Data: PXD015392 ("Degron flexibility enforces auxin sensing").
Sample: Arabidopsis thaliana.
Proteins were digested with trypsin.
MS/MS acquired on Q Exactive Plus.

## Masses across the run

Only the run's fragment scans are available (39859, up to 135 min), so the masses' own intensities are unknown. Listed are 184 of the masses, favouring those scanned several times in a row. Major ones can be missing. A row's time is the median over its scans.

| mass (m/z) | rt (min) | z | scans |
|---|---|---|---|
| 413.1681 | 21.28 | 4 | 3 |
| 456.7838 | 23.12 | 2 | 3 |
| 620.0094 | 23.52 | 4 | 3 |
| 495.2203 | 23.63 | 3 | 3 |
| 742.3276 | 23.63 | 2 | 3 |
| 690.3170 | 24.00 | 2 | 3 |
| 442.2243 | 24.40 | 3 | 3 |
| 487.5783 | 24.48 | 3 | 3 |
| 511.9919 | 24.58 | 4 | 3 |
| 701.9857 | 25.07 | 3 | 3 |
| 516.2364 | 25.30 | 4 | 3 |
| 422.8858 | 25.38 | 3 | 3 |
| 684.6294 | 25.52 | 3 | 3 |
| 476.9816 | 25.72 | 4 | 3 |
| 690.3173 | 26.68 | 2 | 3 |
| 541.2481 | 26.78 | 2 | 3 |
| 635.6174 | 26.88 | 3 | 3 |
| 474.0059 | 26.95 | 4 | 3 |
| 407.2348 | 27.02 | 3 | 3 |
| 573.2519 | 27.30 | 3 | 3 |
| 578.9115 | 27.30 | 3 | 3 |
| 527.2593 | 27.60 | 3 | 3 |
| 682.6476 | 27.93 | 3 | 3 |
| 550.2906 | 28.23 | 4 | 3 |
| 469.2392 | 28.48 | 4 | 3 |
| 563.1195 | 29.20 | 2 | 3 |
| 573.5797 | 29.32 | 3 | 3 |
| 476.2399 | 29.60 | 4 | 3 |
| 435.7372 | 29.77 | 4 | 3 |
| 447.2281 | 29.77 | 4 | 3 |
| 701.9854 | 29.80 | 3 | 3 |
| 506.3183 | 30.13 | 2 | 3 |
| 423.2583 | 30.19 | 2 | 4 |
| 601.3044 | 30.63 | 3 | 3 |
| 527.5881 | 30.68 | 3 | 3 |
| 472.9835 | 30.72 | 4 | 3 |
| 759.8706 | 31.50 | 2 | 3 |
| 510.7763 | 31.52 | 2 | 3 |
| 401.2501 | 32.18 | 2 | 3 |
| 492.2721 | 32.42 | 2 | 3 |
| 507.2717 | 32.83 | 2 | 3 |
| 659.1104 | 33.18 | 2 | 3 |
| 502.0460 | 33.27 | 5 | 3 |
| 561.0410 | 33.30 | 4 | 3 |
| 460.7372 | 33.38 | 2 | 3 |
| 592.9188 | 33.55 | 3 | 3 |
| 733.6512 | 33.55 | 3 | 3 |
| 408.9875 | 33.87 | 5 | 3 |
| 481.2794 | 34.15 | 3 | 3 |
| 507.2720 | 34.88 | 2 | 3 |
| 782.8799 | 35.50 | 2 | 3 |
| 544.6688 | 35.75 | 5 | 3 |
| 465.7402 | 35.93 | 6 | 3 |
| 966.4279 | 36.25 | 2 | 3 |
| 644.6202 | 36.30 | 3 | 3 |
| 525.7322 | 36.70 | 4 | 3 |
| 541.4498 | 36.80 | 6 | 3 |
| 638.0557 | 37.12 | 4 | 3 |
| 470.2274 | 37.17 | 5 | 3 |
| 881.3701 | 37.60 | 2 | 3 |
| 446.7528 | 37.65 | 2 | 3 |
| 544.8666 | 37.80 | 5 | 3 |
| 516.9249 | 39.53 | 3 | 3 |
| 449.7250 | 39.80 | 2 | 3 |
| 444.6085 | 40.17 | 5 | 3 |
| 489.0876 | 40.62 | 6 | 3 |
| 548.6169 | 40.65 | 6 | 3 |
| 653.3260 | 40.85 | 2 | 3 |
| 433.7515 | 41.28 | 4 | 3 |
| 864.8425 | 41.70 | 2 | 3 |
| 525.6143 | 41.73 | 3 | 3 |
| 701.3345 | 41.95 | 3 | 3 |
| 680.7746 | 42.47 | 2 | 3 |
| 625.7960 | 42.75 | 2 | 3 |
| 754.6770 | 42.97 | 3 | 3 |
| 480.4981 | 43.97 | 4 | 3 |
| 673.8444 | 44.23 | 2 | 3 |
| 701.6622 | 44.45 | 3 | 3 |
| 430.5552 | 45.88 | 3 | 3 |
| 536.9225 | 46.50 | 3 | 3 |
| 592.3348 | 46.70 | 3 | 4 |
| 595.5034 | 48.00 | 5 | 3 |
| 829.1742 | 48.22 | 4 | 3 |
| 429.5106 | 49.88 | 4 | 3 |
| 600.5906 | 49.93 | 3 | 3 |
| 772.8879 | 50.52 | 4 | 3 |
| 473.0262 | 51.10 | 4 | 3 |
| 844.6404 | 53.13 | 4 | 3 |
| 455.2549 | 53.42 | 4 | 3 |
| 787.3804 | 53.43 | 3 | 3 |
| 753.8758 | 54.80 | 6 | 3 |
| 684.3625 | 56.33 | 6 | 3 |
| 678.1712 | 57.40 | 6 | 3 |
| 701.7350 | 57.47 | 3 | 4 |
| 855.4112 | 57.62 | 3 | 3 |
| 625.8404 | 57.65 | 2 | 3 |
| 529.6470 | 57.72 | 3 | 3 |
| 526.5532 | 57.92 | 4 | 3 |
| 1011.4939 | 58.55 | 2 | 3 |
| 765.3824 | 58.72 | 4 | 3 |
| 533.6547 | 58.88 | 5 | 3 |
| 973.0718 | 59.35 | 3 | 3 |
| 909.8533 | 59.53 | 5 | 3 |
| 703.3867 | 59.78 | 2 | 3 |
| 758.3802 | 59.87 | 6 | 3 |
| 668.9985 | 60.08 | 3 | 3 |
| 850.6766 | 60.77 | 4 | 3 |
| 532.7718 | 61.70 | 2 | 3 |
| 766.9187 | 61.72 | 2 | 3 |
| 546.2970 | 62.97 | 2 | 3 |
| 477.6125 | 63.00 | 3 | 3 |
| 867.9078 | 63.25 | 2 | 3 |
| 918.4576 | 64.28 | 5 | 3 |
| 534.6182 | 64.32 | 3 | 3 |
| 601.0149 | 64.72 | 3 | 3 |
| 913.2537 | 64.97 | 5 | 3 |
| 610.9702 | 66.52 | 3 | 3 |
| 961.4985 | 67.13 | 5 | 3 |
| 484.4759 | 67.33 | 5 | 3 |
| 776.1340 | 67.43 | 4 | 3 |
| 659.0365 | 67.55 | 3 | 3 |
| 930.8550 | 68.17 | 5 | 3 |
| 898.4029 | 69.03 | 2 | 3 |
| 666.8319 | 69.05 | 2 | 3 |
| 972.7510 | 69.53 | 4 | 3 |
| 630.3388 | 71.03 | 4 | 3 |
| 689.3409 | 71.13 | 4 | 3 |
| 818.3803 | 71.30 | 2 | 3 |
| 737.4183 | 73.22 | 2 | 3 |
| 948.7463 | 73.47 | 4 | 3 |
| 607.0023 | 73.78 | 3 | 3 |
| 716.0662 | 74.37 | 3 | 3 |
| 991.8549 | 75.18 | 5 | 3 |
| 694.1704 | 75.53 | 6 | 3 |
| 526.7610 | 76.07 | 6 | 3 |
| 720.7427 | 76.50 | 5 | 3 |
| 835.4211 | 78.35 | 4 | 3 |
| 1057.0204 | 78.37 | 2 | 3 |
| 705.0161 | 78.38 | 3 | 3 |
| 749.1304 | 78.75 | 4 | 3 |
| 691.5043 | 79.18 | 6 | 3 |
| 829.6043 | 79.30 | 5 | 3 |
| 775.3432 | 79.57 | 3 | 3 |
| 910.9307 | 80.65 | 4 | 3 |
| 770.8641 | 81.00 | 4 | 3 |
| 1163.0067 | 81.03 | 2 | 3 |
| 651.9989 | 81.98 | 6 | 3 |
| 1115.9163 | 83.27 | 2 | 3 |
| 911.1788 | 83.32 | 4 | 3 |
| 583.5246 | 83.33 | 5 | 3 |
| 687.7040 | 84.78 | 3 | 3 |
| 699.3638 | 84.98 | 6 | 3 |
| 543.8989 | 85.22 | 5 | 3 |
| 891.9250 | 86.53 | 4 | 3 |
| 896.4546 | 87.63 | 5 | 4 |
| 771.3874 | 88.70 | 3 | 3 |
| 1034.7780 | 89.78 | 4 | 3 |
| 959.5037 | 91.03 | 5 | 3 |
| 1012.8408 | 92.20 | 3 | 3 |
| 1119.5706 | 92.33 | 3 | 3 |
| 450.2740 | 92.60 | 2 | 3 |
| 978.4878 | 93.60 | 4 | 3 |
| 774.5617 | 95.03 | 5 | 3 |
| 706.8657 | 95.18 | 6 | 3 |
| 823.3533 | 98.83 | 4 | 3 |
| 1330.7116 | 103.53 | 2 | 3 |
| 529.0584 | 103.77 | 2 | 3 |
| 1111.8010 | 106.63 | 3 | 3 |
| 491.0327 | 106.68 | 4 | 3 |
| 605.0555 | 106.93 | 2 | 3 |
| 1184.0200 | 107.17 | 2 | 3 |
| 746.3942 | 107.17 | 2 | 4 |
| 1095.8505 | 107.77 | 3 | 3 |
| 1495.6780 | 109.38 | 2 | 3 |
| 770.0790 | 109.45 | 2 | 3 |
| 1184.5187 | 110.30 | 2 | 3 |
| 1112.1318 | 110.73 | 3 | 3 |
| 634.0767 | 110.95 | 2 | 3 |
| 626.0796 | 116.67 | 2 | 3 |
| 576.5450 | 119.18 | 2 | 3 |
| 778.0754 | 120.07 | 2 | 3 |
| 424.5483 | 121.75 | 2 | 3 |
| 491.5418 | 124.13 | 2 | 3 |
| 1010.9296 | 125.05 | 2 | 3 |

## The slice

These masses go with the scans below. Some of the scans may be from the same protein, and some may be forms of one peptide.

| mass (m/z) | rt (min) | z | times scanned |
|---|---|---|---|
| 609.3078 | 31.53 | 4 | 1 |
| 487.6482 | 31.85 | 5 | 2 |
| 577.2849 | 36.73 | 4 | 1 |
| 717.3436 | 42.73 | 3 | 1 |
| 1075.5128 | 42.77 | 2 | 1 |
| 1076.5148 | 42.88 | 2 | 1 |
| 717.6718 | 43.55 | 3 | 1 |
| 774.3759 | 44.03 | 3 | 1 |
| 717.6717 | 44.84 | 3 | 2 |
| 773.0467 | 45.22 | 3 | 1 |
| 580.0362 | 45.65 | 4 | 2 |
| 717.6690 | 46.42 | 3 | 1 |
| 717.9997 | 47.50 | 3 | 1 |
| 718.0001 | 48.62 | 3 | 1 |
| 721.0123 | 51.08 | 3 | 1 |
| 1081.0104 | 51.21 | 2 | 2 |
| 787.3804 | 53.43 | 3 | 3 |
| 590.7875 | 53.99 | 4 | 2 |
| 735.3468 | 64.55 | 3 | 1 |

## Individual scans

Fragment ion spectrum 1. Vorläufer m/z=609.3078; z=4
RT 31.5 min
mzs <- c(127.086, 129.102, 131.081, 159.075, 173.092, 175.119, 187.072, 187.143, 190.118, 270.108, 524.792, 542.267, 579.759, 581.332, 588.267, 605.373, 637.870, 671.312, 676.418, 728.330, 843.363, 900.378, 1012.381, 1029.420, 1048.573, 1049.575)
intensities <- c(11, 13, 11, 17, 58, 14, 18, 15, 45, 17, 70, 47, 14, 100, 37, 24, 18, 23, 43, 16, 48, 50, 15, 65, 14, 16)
Assignments: 131.081 a2 | 159.075 b2 | 175.119 y1 | 270.108 b3-H2O | 524.792 y10++ | 581.332 y11++ | 605.373 y5 | 637.870 y12++ | 676.418 y6 | 1048.573 y10 | 1049.575 y10 M+1
Best candidate: ASEANDKNDNTIIGSDLASSKKR
Reliability: 90%
Source protein: Ubiquitin-activating enzyme E1 1 (UBA1, P93028)

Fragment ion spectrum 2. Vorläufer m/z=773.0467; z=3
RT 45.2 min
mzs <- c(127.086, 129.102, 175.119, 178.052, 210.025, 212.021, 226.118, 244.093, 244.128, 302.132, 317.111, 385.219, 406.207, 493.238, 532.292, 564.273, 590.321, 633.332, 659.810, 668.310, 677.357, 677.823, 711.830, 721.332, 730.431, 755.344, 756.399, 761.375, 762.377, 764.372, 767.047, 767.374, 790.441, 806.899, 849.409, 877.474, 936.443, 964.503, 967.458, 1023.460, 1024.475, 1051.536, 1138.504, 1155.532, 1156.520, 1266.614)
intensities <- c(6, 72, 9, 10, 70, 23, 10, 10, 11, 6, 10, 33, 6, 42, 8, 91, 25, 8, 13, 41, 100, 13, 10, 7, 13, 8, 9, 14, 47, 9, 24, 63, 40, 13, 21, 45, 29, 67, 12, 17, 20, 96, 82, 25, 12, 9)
Assignments: 127.086 b2-NH3++ | 175.119 y1 | 244.128 internal DK | 385.219 b3 | 406.207 y4 | 493.238 y5 | 532.292 b4 | 564.273 y6 | 590.321 y12++ | 633.332 b5 | 668.310 b12-H2O++ | 677.357 y7 | 711.830 b13-H2O++ | 755.344 b14-H2O++ | 762.377 b6 | 767.047 p-H2O+++ | 767.374 p-NH3+++ | 790.441 y8 | 849.409 b7 | 877.474 y9 | 936.443 b8 | 964.503 y10 | 1023.460 b9 | 1024.475 y20++ | 1051.536 y11 | 1138.504 b10 | 1266.614 b11
Best candidate: RIDFTESSSDKSSSILASGSSR
Reliability: 99%
Source protein: Ubiquitin-activating enzyme E1 1 (UBA1, P93028)

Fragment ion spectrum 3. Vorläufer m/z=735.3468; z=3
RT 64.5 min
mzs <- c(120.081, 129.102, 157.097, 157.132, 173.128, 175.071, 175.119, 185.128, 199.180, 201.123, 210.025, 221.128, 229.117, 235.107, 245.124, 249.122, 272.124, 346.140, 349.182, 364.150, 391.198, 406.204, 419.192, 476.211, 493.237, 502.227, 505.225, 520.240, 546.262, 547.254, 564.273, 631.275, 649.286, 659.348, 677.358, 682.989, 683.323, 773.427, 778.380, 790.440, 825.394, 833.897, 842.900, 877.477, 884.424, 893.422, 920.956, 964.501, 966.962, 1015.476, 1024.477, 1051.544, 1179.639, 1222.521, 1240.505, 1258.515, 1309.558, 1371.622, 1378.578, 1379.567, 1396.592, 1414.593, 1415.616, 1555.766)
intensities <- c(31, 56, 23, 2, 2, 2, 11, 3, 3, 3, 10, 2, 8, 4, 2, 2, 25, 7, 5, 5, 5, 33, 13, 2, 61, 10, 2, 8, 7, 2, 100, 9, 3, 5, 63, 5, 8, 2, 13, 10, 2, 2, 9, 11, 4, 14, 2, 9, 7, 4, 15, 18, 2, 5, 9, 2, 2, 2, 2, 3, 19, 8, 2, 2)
Against scan 2, the neutral mass is about 113.10 Da lighter. Shared peaks include that scan's y5, y6, y7, y8, y9, y10, y11 and y20++. Shifted by that mass: that scan's b3 to 272.124 (b2 here), b4 to 419.192 (b3 here), b5 to 520.240 (b4 here), b6 to 649.286 (b5 here).
Assignments: 120.081 imm. F | 129.102 a1 | 157.097 b1 | 157.132 internal LA-CO | 173.128 internal SI-CO | 175.071 internal SS | 175.119 y1 | 185.128 internal LA | 201.123 internal SI | 221.128 internal FT-CO | 245.124 y2-NH3 | 249.122 internal FT | 272.124 b2 | 346.140 internal DFT-H2O | 349.182 y3 | 364.150 internal DFT | 391.198 a3 | 406.204 y4 | 419.192 b3 | 476.211 y5-NH3 | 493.237 y5 | 502.227 b4-H2O | 520.240 b4 | 546.262 y6-H2O | 547.254 y6-NH3 | 564.273 y6 | 631.275 b5-H2O | 649.286 b5 | 659.348 y7-H2O | 677.358 y7 | 683.323 y20+++ | 778.380 y16++ | 790.440 y8 | 833.897 y17-H2O++ | 842.900 y17++ | 877.477 y9 | 884.424 y18-H2O++ | 893.422 y18++ | 964.501 y10 | 966.962 y19++ | 1015.476 b20++ | 1024.477 y20++ | 1051.544 y11 | 1179.639 y12 | 1222.521 b11-H2O | 1309.558 b12-H2O | 1396.592 b13-H2O | 1414.593 b13 | 1555.766 y16
Best candidate: [Carbamyl]-IDFTESSSDKSSSILASGSSR
Reliability: 85%
Source protein: Ubiquitin-activating enzyme E1 1 (UBA1, P93028)

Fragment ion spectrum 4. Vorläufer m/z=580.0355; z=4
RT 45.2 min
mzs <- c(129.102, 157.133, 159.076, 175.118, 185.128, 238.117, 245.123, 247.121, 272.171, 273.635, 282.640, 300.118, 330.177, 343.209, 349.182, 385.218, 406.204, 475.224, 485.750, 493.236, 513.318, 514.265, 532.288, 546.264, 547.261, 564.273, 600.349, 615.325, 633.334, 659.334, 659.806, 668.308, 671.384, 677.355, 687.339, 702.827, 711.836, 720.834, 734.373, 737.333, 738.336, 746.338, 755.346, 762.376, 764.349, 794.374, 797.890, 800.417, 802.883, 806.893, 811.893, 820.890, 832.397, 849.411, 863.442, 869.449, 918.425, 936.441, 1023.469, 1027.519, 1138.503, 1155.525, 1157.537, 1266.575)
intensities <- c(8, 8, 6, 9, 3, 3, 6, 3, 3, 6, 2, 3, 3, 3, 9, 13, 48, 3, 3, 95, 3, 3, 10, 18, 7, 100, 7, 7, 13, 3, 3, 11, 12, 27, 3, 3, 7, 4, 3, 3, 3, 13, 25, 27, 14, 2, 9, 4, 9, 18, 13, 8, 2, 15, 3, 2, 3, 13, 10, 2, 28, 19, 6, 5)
The same neutral mass as scan 2, in a different charge state and at about the same time. Recurring here: that scan's b8, b9, b10, y1, y4, y5, y6 and y7.
Assignments: 157.133 internal LA-CO | 159.076 internal AS | 175.118 y1 | 185.128 internal LA | 238.117 y5-H2O++ | 245.123 y2-NH3 | 247.121 y5++ | 273.635 y6-H2O++ | 282.640 y6++ | 330.177 y7-H2O++ | 349.182 y3 | 385.218 b3 | 406.204 y4 | 475.224 y5-H2O | 493.236 y5 | 532.288 b4 | 546.264 y6-H2O | 564.273 y6 | 615.325 b5-H2O | 633.334 b5 | 668.308 b12-H2O++ | 677.355 y7 | 711.836 b13-H2O++ | 720.834 b13++ | 755.346 b14-H2O++ | 762.376 b6 | 764.349 b14++ | 811.893 b15-H2O++ | 820.890 b15++ | 849.411 b7 | 918.425 b8-H2O | 936.441 b8 | 1023.469 b9 | 1138.503 b10
Best candidate: RIDFTESSSDKSSSILASGSSR
Reliability: 99%
Source protein: Ubiquitin-activating enzyme E1 1 (UBA1, P93028)

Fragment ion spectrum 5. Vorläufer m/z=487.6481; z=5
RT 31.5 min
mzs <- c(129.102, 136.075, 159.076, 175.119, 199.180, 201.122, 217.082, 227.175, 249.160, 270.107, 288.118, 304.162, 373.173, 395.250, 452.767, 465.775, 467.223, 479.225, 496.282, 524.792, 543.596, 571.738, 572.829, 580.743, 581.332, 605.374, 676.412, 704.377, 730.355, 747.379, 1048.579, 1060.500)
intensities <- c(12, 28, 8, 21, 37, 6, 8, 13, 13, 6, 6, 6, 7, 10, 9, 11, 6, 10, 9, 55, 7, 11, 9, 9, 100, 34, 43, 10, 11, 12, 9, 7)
The same neutral mass as scan 1, at another charge and at about the same time. The peaks in common include scan 1's b2, y1, y5, y6, y10, y10++ and y11++.
Assignments: 159.076 b2 | 175.119 y1 | 199.180 internal II-CO | 217.082 internal SE | 227.175 internal II | 270.107 b3-H2O | 288.118 b3 | 373.173 internal IGSD | 395.250 y7++ | 452.767 y8++ | 496.282 y9++ | 524.792 y10++ | 571.738 b11-H2O++ | 572.829 y11-NH3++ | 580.743 b11++ | 581.332 y11++ | 605.374 y5 | 676.412 y6 | 1048.579 y10
Best candidate: ASEANDKNDNTIIGSDLASSKKR
Reliability: 99%
Source protein: Ubiquitin-activating enzyme E1 1 (UBA1, P93028)

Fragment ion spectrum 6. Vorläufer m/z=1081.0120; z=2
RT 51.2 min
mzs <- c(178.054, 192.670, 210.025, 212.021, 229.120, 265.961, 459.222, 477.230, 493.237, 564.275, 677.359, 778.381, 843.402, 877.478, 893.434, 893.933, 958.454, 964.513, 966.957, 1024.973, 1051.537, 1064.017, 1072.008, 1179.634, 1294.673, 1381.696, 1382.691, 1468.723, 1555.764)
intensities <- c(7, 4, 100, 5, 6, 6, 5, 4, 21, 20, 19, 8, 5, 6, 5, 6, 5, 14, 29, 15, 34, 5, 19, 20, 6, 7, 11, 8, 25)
Compared with scan 3, the neutral mass is about 43.01 Da lighter. Shared peaks include that scan's y9, y10, y11, y12, y16, y16++, y18++ and y19++. Moved by the same mass: scan 3's b2 to 229.120, b4 to 477.230.
Assignments: 229.120 b2 | 459.222 b4-H2O | 477.230 b4 | 493.237 y5 | 564.275 y6 | 677.359 y7 | 778.381 y16++ | 877.478 y9 | 893.434 y18++ | 893.933 y18++ M+1 | 958.454 y19-NH3++ | 964.513 y10 | 966.957 y19++ | 1051.537 y11 | 1072.008 p-H2O++ | 1179.634 y12 | 1294.673 y13 | 1381.696 y14 | 1382.691 y14 M+1 | 1468.723 y15 | 1555.764 y16
Best candidate: IDFTESSSDKSSSILASGSSR
Reliability: 99%
Source protein: Ubiquitin-activating enzyme E1 1 (UBA1, P93028)

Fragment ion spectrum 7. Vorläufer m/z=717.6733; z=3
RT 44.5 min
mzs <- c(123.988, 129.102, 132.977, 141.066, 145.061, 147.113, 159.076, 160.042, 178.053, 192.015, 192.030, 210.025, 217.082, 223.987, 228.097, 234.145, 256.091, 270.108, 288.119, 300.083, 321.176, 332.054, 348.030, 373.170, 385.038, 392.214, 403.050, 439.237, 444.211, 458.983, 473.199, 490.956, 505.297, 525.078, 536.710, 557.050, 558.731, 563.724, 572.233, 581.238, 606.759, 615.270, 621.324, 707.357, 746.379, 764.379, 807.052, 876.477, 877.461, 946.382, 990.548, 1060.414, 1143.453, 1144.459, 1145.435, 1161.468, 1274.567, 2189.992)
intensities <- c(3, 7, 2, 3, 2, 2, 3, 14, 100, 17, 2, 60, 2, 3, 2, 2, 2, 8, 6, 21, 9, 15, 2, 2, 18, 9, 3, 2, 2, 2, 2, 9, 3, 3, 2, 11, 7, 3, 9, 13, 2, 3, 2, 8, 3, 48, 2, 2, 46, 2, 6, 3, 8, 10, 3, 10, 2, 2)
Assignments: 129.102 y1-H2O | 141.066 b2-H2O | 147.113 y1 | 159.076 b2 | 234.145 y2 | 270.108 b3-H2O | 288.119 b3 | 321.176 y3 | 373.170 internal IGSD | 392.214 y4 | 439.237 y9++ | 444.211 internal DNTI | 473.199 b5 | 505.297 y5 | 572.233 b11-H2O++ | 581.238 b11++ | 707.357 y7 | 764.379 y8 | 877.461 y9 | 946.382 b9 | 990.548 y10 | 1060.414 b10 | 1143.453 b11-H2O | 1144.459 b11-H2O M+1 | 1161.468 b11
Best candidate: ASEANDKN[Deamidated]DNTIIGSDLASSK
Reliability: 80%
Close rivals: ASEANDKNDN[Deamidated]TIIGSDLASSK (confidence 5%); ASEAN[Deamidated]DKNDNTIIGSDLASSK (confidence 5%)
Source protein: Ubiquitin-activating enzyme E1 1 (UBA1, P93028)

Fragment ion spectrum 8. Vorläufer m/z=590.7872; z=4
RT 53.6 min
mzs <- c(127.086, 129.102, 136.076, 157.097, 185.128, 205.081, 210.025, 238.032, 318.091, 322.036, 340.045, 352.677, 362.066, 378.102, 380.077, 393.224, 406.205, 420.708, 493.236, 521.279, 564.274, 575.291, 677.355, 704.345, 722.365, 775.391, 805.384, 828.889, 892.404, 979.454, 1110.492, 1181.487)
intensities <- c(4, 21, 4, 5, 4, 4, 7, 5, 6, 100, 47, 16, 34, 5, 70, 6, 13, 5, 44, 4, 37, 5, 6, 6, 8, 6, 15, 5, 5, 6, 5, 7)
Assignments: 406.205 y4 | 493.236 y5 | 564.274 y6 | 575.291 b4 | 677.355 y7 | 805.384 b6 | 892.404 b7 | 979.454 b8 | 1181.487 b10
Best candidate: [Carbamyl]-RIDFTESSSDKSSSILASGSSR
Reliability: 35%
Source protein: Ubiquitin-activating enzyme E1 1 (UBA1, P93028), if the peptide is right

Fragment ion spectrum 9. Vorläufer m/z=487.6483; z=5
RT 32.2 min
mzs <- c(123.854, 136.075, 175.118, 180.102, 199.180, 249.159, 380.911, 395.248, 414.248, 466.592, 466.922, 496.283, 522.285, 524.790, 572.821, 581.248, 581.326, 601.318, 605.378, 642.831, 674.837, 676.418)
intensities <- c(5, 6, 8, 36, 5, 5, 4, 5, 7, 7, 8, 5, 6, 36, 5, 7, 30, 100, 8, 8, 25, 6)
Same precursor as scan 5. Shared peaks include that scan's y1, y5, y6, y7++, y9++, y10++ and y11++.
Assignments: 175.118 y1 | 395.248 y7++ | 496.283 y9++ | 524.790 y10++ | 572.821 y11-NH3++ | 581.326 y11++ | 605.378 y5 | 676.418 y6
Best candidate: ASEANDKNDNTIIGSDLASSKKR
Reliability: 90%
Source protein: Ubiquitin-activating enzyme E1 1 (UBA1, P93028)

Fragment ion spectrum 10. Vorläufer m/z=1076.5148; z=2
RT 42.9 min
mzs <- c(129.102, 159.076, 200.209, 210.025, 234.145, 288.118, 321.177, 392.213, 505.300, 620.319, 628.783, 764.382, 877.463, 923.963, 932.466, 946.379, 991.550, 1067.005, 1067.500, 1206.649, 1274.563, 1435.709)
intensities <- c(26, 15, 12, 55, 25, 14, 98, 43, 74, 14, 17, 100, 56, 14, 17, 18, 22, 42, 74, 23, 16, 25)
Assignments: 129.102 y1-H2O | 159.076 b2 | 234.145 y2 | 288.118 b3 | 321.177 y3 | 392.213 y4 | 505.300 y5 | 620.319 y6 | 628.783 b12-H2O++ | 764.382 y8 | 877.463 y9 | 932.466 y18++ | 946.379 b9 | 1067.005 p-H2O++ | 1067.500 p-NH3++ | 1274.563 b12 | 1435.709 y14
Best candidate: ASEANDKN[Deamidated]DNTIIGSDLASSK picked at isotope +1
Reliability: 55%
Close rivals: ASEAN[Deamidated]DKNDNTIIGSDLASSK picked at isotope +1 (confidence 20%); ASEANDKNDNTIIGSDLASSK picked at isotope +2 (confidence 10%)
Source protein: Ubiquitin-activating enzyme E1 1 (UBA1, P93028)

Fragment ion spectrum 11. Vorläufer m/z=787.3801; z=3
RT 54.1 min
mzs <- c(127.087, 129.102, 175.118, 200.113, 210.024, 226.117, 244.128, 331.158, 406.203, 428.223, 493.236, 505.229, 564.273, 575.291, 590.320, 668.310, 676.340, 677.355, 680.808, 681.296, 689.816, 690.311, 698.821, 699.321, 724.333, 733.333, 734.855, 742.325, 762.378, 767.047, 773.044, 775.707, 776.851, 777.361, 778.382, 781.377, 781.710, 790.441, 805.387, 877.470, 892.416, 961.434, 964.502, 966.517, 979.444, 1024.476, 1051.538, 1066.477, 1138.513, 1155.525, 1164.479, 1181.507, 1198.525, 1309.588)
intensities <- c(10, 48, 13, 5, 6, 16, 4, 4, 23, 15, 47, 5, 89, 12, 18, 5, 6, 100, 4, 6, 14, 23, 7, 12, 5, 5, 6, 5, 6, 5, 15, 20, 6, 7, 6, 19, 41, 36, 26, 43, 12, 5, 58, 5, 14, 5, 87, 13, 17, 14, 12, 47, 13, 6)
Compared with scan 2, the neutral mass is about 43.00 Da heavier. Shared peaks include that scan's y6, y7, y8, y9, y10, y11, y12++ and y20++. Shifted by that mass: that scan's b3 to 428.223, b4 to 575.291, b5 to 676.340, b6 to 805.387, b7 to 892.416.
Assignments: 175.118 y1 | 200.113 b1 | 244.128 internal DK | 331.158 internal SDK | 406.203 y4 | 428.223 b3 | 493.236 y5 | 564.273 y6 | 575.291 b4 | 590.320 y12++ | 676.340 b5 | 677.355 y7 | 689.816 b12-H2O++ | 690.311 b12-NH3++ | 698.821 b12++ | 733.333 b13-H2O++ | 734.855 y15++ | 742.325 b13++ | 776.851 b14-H2O++ | 778.382 y16++ | 781.377 p-H2O+++ | 781.710 p-NH3+++ | 790.441 y8 | 805.387 b6 | 877.470 y9 | 892.416 b7 | 961.434 b8-H2O | 964.502 y10 | 979.444 b8 | 1024.476 y20++ | 1051.538 y11 | 1066.477 b9 | 1164.479 b10-NH3 | 1181.507 b10 | 1309.588 b11
Best candidate: [Carbamyl]-RIDFTESSSDKSSSILASGSSR
Reliability: 85%
Source protein: Ubiquitin-activating enzyme E1 1 (UBA1, P93028)

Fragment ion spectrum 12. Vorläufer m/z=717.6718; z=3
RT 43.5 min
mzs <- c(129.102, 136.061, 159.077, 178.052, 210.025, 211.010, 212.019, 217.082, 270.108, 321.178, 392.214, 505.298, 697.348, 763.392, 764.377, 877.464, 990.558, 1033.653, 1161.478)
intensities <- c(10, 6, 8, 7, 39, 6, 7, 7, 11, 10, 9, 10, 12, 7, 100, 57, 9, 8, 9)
Assignments: 129.102 y1-H2O | 159.077 b2 | 217.082 internal SE | 270.108 b3-H2O | 321.178 y3 | 392.214 y4 | 505.298 y5 | 764.377 y8 | 877.464 y9 | 990.558 y10 | 1161.478 b11
Best candidate: ASEANDKN[Deamidated]DNTIIGSDLASSK
Reliability: 30%
Close rivals: ASEANDKNDN[Deamidated]TIIGSDLASSK (confidence 30%); ASEAN[Deamidated]DKNDNTIIGSDLASSK (confidence 30%)
Source protein: Ubiquitin-activating enzyme E1 1 (UBA1, P93028)

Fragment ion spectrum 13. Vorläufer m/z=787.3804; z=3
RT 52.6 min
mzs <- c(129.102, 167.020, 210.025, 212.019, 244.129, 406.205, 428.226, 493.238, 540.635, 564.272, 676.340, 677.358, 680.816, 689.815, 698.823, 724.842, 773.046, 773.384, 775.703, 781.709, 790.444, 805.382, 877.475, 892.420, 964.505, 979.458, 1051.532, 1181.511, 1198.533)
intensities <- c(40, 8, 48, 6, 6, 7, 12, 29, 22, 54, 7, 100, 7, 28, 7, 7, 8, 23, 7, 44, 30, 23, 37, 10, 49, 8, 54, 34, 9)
Same precursor as scan 11. Shared peaks include scan 11's y4, y5, y6, y7, y8, y9, y10 and y11.
Assignments: 244.129 internal DK | 406.205 y4 | 428.226 b3 | 493.238 y5 | 564.272 y6 | 676.340 b5 | 677.358 y7 | 689.815 b12-H2O++ | 698.823 b12++ | 781.709 p-NH3+++ | 790.444 y8 | 805.382 b6 | 877.475 y9 | 892.420 b7 | 964.505 y10 | 979.458 b8 | 1051.532 y11 | 1181.511 b10
Best candidate: [Carbamyl]-RIDFTESSSDKSSSILASGSSR
Reliability: 85%
Source protein: Ubiquitin-activating enzyme E1 1 (UBA1, P93028)

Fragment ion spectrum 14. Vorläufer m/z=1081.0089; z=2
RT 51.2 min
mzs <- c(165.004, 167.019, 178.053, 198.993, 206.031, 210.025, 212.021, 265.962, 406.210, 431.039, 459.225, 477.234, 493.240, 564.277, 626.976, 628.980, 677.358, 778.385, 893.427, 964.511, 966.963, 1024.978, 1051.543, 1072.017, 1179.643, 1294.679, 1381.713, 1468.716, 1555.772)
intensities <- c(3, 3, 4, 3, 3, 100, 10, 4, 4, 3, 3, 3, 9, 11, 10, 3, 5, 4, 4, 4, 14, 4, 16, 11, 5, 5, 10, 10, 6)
Same precursor as scan 6 and at about the same time. Recurring here: that scan's y12, y13, y14, y15, y16, y16++, y18++ and y19++.
Assignments: 406.210 y4 | 459.225 b4-H2O | 477.234 b4 | 493.240 y5 | 564.277 y6 | 677.358 y7 | 778.385 y16++ | 893.427 y18++ | 964.511 y10 | 966.963 y19++ | 1051.543 y11 | 1072.017 p-H2O++ | 1179.643 y12 | 1294.679 y13 | 1381.713 y14 | 1468.716 y15 | 1555.772 y16
Best candidate: IDFTESSSDKSSSILASGSSR
Reliability: 90%
Source protein: Ubiquitin-activating enzyme E1 1 (UBA1, P93028)

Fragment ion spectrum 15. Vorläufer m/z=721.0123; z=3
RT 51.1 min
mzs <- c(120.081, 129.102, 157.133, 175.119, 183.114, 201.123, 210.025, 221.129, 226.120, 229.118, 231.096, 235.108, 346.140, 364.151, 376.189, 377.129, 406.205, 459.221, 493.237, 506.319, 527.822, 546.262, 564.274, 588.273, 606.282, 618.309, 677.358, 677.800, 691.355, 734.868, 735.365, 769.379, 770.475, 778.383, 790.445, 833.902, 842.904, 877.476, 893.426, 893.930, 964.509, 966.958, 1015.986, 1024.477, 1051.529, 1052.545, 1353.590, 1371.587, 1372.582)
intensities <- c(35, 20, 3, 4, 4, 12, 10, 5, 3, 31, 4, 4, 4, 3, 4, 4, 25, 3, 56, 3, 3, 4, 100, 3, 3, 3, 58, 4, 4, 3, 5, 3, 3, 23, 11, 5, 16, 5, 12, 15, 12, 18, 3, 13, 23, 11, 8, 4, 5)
The same neutral mass as scan 6, at another charge and at about the same time. The peaks in common include scan 6's y6, y7, y9, y10, y11, y16++, y18++ and y19++.
Assignments: 120.081 imm. F | 175.119 y1 | 201.123 a2 | 229.118 b2 | 231.096 internal TE | 346.140 internal DFT-H2O | 364.151 internal DFT | 376.189 b3 | 377.129 internal SSSD | 406.205 y4 | 459.221 b4-H2O | 493.237 y5 | 546.262 y6-H2O | 564.274 y6 | 588.273 b5-H2O | 606.282 b5 | 677.358 y7 | 691.355 y14++ | 734.868 y15++ | 735.365 y15++ M+1 | 769.379 y16-H2O++ | 778.383 y16++ | 790.445 y8 | 833.902 y17-H2O++ | 842.904 y17++ | 877.476 y9 | 893.426 y18++ | 893.930 y18++ M+1 | 964.509 y10 | 966.958 y19++ | 1024.477 y20++ | 1051.529 y11 | 1353.590 b13-H2O | 1371.587 b13 | 1372.582 b13 M+1
Best candidate: IDFTESSSDKSSSILASGSSR
Reliability: 99%
Source protein: Ubiquitin-activating enzyme E1 1 (UBA1, P93028)

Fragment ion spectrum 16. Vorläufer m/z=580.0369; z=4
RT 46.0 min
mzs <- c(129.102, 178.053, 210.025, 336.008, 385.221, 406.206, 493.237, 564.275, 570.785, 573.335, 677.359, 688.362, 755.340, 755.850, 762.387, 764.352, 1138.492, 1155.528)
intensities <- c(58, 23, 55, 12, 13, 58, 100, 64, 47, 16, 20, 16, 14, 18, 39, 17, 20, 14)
The same neutral mass as scan 2, in a different charge state. Recurring here: that scan's b3, b6, b10, y4, y5, y6 and y7.
Assignments: 385.221 b3 | 406.206 y4 | 493.237 y5 | 564.275 y6 | 677.359 y7 | 755.340 b14-H2O++ | 762.387 b6 | 764.352 b14++ | 1138.492 b10
Best candidate: RIDFTESSSDKSSSILASGSSR
Reliability: 90%
Source protein: Ubiquitin-activating enzyme E1 1 (UBA1, P93028)

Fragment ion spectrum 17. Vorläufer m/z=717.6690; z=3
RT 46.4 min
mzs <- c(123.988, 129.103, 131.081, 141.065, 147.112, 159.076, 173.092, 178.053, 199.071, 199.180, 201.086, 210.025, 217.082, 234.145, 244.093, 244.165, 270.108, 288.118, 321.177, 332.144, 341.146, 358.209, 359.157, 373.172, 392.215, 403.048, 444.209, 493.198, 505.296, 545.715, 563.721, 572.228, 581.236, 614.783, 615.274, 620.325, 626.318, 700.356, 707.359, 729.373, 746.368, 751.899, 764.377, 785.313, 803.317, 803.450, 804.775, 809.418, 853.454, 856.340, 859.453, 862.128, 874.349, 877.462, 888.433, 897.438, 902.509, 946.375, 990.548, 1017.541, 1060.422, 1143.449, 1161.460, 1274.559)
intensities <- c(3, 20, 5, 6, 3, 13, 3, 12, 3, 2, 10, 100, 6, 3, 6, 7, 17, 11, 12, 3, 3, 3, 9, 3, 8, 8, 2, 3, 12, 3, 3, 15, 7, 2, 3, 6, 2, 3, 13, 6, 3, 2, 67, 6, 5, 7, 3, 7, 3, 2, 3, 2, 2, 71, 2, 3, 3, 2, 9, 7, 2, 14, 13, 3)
Assignments: 129.103 y1-H2O | 131.081 a2 | 141.065 b2-H2O | 147.112 y1 | 159.076 b2 | 173.092 internal EA-CO | 199.071 internal SE-H2O | 201.086 internal EA | 217.082 internal SE | 234.145 y2 | 270.108 b3-H2O | 288.118 b3 | 321.177 y3 | 341.146 b4-H2O | 359.157 b4 | 373.172 internal IGSD | 392.215 y4 | 444.209 internal DNTI | 505.296 y5 | 572.228 b11-H2O++ | 581.236 b11++ | 620.325 y6 | 707.359 y7 | 746.368 y8-H2O | 764.377 y8 | 859.453 y9-H2O | 877.462 y9 | 946.375 b9 | 990.548 y10 | 1060.422 b10 | 1143.449 b11-H2O | 1161.460 b11 | 1274.559 b12
Best candidate: ASEANDKN[Deamidated]DNTIIGSDLASSK
Reliability: 55%
Close rivals: ASEAN[Deamidated]DKNDNTIIGSDLASSK (confidence 35%)
Source protein: Ubiquitin-activating enzyme E1 1 (UBA1, P93028)

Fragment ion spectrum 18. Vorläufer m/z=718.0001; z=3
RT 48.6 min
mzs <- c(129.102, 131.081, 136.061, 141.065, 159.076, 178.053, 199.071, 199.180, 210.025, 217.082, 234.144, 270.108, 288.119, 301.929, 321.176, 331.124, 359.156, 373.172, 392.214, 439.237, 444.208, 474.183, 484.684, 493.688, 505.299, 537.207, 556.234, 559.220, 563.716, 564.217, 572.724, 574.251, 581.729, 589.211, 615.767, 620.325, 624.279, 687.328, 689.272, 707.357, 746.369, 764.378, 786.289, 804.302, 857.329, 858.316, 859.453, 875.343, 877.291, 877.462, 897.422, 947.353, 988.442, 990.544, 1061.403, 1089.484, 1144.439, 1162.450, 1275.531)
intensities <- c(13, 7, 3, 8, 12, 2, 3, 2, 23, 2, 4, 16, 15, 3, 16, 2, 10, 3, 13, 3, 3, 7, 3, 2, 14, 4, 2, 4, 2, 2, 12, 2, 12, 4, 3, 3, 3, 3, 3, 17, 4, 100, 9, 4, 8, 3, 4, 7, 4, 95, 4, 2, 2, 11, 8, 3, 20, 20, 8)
Assignments: 129.102 y1-H2O | 131.081 a2 | 141.065 b2-H2O | 159.076 b2 | 199.071 internal SE-H2O | 217.082 internal SE | 234.144 y2 | 270.108 b3-H2O | 288.119 b3 | 321.176 y3 | 331.124 internal DNT | 359.156 b4 | 373.172 internal IGSD | 392.214 y4 | 439.237 y9++ | 444.208 internal DNTI | 474.183 b5 | 505.299 y5 | 572.724 b11-H2O++ | 581.729 b11++ | 589.211 b6 | 620.325 y6 | 707.357 y7 | 746.369 y8-H2O | 764.378 y8 | 859.453 y9-H2O | 877.462 y9 | 897.422 y17++ | 947.353 b9 | 990.544 y10 | 1061.403 b10 | 1144.439 b11-H2O | 1162.450 b11 | 1275.531 b12
Best candidate: ASEAN[Deamidated]DKN[Deamidated]DNTIIGSDLASSK
Reliability: 90%
Close rivals: ASEAN[Deamidated]DKNDN[Deamidated]TIIGSDLASSK (confidence 5%)
Source protein: Ubiquitin-activating enzyme E1 1 (UBA1, P93028)

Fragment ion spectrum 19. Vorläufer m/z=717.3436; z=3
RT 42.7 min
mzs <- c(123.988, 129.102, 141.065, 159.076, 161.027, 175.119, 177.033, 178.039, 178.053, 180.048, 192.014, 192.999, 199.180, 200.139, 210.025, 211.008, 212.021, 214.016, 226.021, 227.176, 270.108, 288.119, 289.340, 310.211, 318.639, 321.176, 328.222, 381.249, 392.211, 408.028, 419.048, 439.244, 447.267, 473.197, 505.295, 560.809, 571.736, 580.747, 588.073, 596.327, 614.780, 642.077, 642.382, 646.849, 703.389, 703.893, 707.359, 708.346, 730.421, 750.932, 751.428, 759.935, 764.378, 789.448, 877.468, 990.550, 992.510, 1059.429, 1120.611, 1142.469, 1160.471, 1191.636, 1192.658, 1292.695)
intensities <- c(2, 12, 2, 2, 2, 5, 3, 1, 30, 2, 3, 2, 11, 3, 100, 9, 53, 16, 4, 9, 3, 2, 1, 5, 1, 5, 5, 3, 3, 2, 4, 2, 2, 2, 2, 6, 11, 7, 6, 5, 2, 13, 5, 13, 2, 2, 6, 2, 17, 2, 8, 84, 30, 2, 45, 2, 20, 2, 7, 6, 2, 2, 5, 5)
Against scan 18, this peptide measures about 1.97 Da lighter. Recurring here: scan 18's b3, y3, y4, y5, y7, y8, y9 and y10. Moved by the same mass, divided by the ion's charge: that scan's b10 to 1059.429, b11 to 1160.471, b11++ to 580.747.
Assignments: 129.102 y1-H2O | 141.065 b2-H2O | 159.076 b2 | 270.108 b3-H2O | 288.119 b3 | 310.211 internal TII-H2O | 321.176 y3 | 328.222 internal TII | 392.211 y4 | 473.197 b5 | 505.295 y5 | 571.736 b11-H2O++ | 580.747 b11++ | 707.359 y7 | 764.378 y8 | 877.468 y9 | 990.550 y10 | 1059.429 b10 | 1142.469 b11-H2O | 1160.471 b11
Best candidate: ASEANDKNDNTIIGSDLASSK
Reliability: 99%
Source protein: Ubiquitin-activating enzyme E1 1 (UBA1, P93028)

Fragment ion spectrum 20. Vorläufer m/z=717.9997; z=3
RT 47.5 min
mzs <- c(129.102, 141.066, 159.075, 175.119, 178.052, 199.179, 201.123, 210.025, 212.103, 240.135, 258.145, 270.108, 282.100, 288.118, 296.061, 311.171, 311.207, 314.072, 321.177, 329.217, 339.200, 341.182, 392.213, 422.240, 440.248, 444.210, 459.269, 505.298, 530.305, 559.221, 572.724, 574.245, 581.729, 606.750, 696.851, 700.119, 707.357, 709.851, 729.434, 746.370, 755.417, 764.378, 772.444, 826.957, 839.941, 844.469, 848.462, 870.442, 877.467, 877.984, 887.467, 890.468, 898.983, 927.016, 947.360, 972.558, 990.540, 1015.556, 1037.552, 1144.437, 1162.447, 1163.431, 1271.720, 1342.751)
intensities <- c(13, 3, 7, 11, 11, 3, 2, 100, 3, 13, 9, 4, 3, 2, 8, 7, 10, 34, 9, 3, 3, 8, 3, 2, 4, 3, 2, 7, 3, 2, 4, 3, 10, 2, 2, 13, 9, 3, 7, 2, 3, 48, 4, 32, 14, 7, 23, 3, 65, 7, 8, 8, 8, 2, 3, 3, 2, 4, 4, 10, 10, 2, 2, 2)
Same precursor as scan 18. The peaks in common include scan 18's b11++, y3, y4, y5, y7, y8, y9 and y10.
Assignments: 129.102 y1-H2O | 141.066 b2-H2O | 159.075 b2 | 240.135 internal IGS-H2O | 258.145 internal IGS | 270.108 b3-H2O | 288.118 b3 | 321.177 y3 | 392.213 y4 | 444.210 internal DNTI | 505.298 y5 | 572.724 b11-H2O++ | 581.729 b11++ | 707.357 y7 | 746.370 y8-H2O | 764.378 y8 | 877.467 y9 | 947.360 b9 | 990.540 y10 | 1144.437 b11-H2O | 1162.447 b11
Best candidate: ASEAN[Deamidated]DKN[Deamidated]DNTIIGSDLASSK
Reliability: 80%
Close rivals: ASEANDKN[Deamidated]DN[Deamidated]TIIGSDLASSK (confidence 5%)
Source protein: Ubiquitin-activating enzyme E1 1 (UBA1, P93028)

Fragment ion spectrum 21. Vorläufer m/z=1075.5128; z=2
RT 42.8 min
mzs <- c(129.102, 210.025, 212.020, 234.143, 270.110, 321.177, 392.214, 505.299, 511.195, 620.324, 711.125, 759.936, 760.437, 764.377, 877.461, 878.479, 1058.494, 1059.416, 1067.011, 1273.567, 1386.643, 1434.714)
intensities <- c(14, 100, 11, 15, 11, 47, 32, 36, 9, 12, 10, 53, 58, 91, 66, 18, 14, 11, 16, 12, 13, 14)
Same neutral mass as scan 19, at another charge and at about the same time. The peaks in common include that scan's b10, y3, y4, y5, y8 and y9.
Assignments: 129.102 y1-H2O | 234.143 y2 | 270.110 b3-H2O | 321.177 y3 | 392.214 y4 | 505.299 y5 | 620.324 y6 | 764.377 y8 | 877.461 y9 | 1059.416 b10 | 1067.011 p-NH3++ | 1273.567 b12 | 1386.643 b13 | 1434.714 y14
Best candidate: ASEANDKNDNTIIGSDLASSK
Reliability: 90%
Source protein: Ubiquitin-activating enzyme E1 1 (UBA1, P93028)

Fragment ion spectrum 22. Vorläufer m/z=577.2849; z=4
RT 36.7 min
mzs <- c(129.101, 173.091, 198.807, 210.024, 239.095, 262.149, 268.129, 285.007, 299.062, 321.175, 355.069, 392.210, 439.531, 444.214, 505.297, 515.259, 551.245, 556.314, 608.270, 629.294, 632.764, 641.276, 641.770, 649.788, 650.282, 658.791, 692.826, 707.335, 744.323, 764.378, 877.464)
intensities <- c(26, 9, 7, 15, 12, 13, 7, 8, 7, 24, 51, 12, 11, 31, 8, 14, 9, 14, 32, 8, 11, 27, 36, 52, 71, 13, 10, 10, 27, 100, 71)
Compared with scan 21, the neutral mass is about 156.10 Da heavier. Recurring here: that scan's y3, y4, y5, y8 and y9.
Assignments: 129.101 y1-H2O | 321.175 y3 | 392.210 y4 | 439.531 b12+++ | 444.214 b4 | 505.297 y5 | 515.259 b5 | 551.245 b10++ | 608.270 b11++ | 629.294 b6 | 649.788 b12-H2O++ | 650.282 b12-NH3++ | 658.791 b12++ | 744.323 b7 | 764.378 y8 | 877.464 y9
Best candidate: RASEANDKNDNTIIGSDLASSK
Reliability: 99%
Source protein: Ubiquitin-activating enzyme E1 1 (UBA1, P93028)

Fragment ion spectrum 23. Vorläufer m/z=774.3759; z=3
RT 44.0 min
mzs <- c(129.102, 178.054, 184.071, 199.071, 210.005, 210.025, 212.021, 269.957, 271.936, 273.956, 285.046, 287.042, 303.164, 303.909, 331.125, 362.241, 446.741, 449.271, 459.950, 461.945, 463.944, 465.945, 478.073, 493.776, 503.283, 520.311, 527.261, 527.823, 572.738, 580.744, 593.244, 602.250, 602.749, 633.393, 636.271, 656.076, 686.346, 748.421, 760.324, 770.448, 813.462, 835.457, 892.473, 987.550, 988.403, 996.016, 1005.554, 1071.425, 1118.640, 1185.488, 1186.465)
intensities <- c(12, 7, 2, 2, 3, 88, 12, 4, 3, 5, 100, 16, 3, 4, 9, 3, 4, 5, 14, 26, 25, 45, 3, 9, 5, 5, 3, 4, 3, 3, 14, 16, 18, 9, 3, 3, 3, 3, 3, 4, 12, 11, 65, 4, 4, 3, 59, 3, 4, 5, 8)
Assignments: 129.102 y1-H2O | 184.071 b2-H2O | 331.125 b3 | 362.241 y3 | 446.741 y9++ | 449.271 y4 | 503.283 y10++ | 520.311 y5 | 593.244 b11-H2O++ | 602.250 b11++ | 602.749 b11++ M+1 | 633.393 y6 | 748.421 y7 | 835.457 y8 | 892.473 y9 | 987.550 y10-H2O | 988.403 b9 | 996.016 y19++ | 1005.554 y10 | 1118.640 y11 | 1185.488 b11-H2O | 1186.465 b11-NH3
Best candidate: [Carbamyl]-ASEANDKNDNTIIGSDLASSKK
Reliability: 85%
Source protein: Ubiquitin-activating enzyme E1 1 (UBA1, P93028)

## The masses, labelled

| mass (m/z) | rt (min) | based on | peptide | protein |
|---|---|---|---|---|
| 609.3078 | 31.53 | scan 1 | ASEANDKNDNTIIGSDLASSKKR | UBA1 |
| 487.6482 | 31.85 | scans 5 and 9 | ASEANDKNDNTIIGSDLASSKKR | UBA1 |
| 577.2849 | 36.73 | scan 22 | RASEANDKNDNTIIGSDLASSK | UBA1 |
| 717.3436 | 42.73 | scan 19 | ASEANDKNDNTIIGSDLASSK | UBA1 |
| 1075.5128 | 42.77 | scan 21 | ASEANDKNDNTIIGSDLASSK | UBA1 |
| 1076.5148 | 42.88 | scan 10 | ASEANDKN[Deamidated]DNTIIGSDLASSK picked at isotope +1 (uncertain) | UBA1 |
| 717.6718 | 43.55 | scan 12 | ASEANDKN[Deamidated]DNTIIGSDLASSK (uncertain) | UBA1 |
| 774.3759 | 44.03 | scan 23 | [Carbamyl]-ASEANDKNDNTIIGSDLASSKK | UBA1 |
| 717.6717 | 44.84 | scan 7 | ASEANDKN[Deamidated]DNTIIGSDLASSK (site uncertain) | UBA1 |
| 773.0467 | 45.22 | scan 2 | RIDFTESSSDKSSSILASGSSR | UBA1 |
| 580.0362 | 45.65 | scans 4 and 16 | RIDFTESSSDKSSSILASGSSR | UBA1 |
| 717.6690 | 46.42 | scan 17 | ASEANDKN[Deamidated]DNTIIGSDLASSK (site uncertain) | UBA1 |
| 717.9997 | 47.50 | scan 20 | ASEAN[Deamidated]DKN[Deamidated]DNTIIGSDLASSK (site uncertain) | UBA1 |
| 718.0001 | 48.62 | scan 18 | ASEAN[Deamidated]DKN[Deamidated]DNTIIGSDLASSK (site uncertain) | UBA1 |
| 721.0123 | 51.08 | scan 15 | IDFTESSSDKSSSILASGSSR | UBA1 |
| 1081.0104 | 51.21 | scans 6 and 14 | IDFTESSSDKSSSILASGSSR | UBA1 |
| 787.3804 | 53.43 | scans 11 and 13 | [Carbamyl]-RIDFTESSSDKSSSILASGSSR | UBA1 |
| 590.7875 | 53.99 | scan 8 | [Carbamyl]-RIDFTESSSDKSSSILASGSSR (only a guess) | UBA1, if the peptide is right |
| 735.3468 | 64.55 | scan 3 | [Carbamyl]-IDFTESSSDKSSSILASGSSR | UBA1 |

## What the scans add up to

- Scans 1, 2, 3, 4, 5, 6, 7, 9, 10, 11, 12, 13, 14, 15, 16, 17, 18, 19, 20, 21, 22 and 23: 6 peptides of Ubiquitin-activating enzyme E1 1 (UBA1, P93028). These scans cover residues 5-50 of its 1080 residues. Scan 8 may belong here too.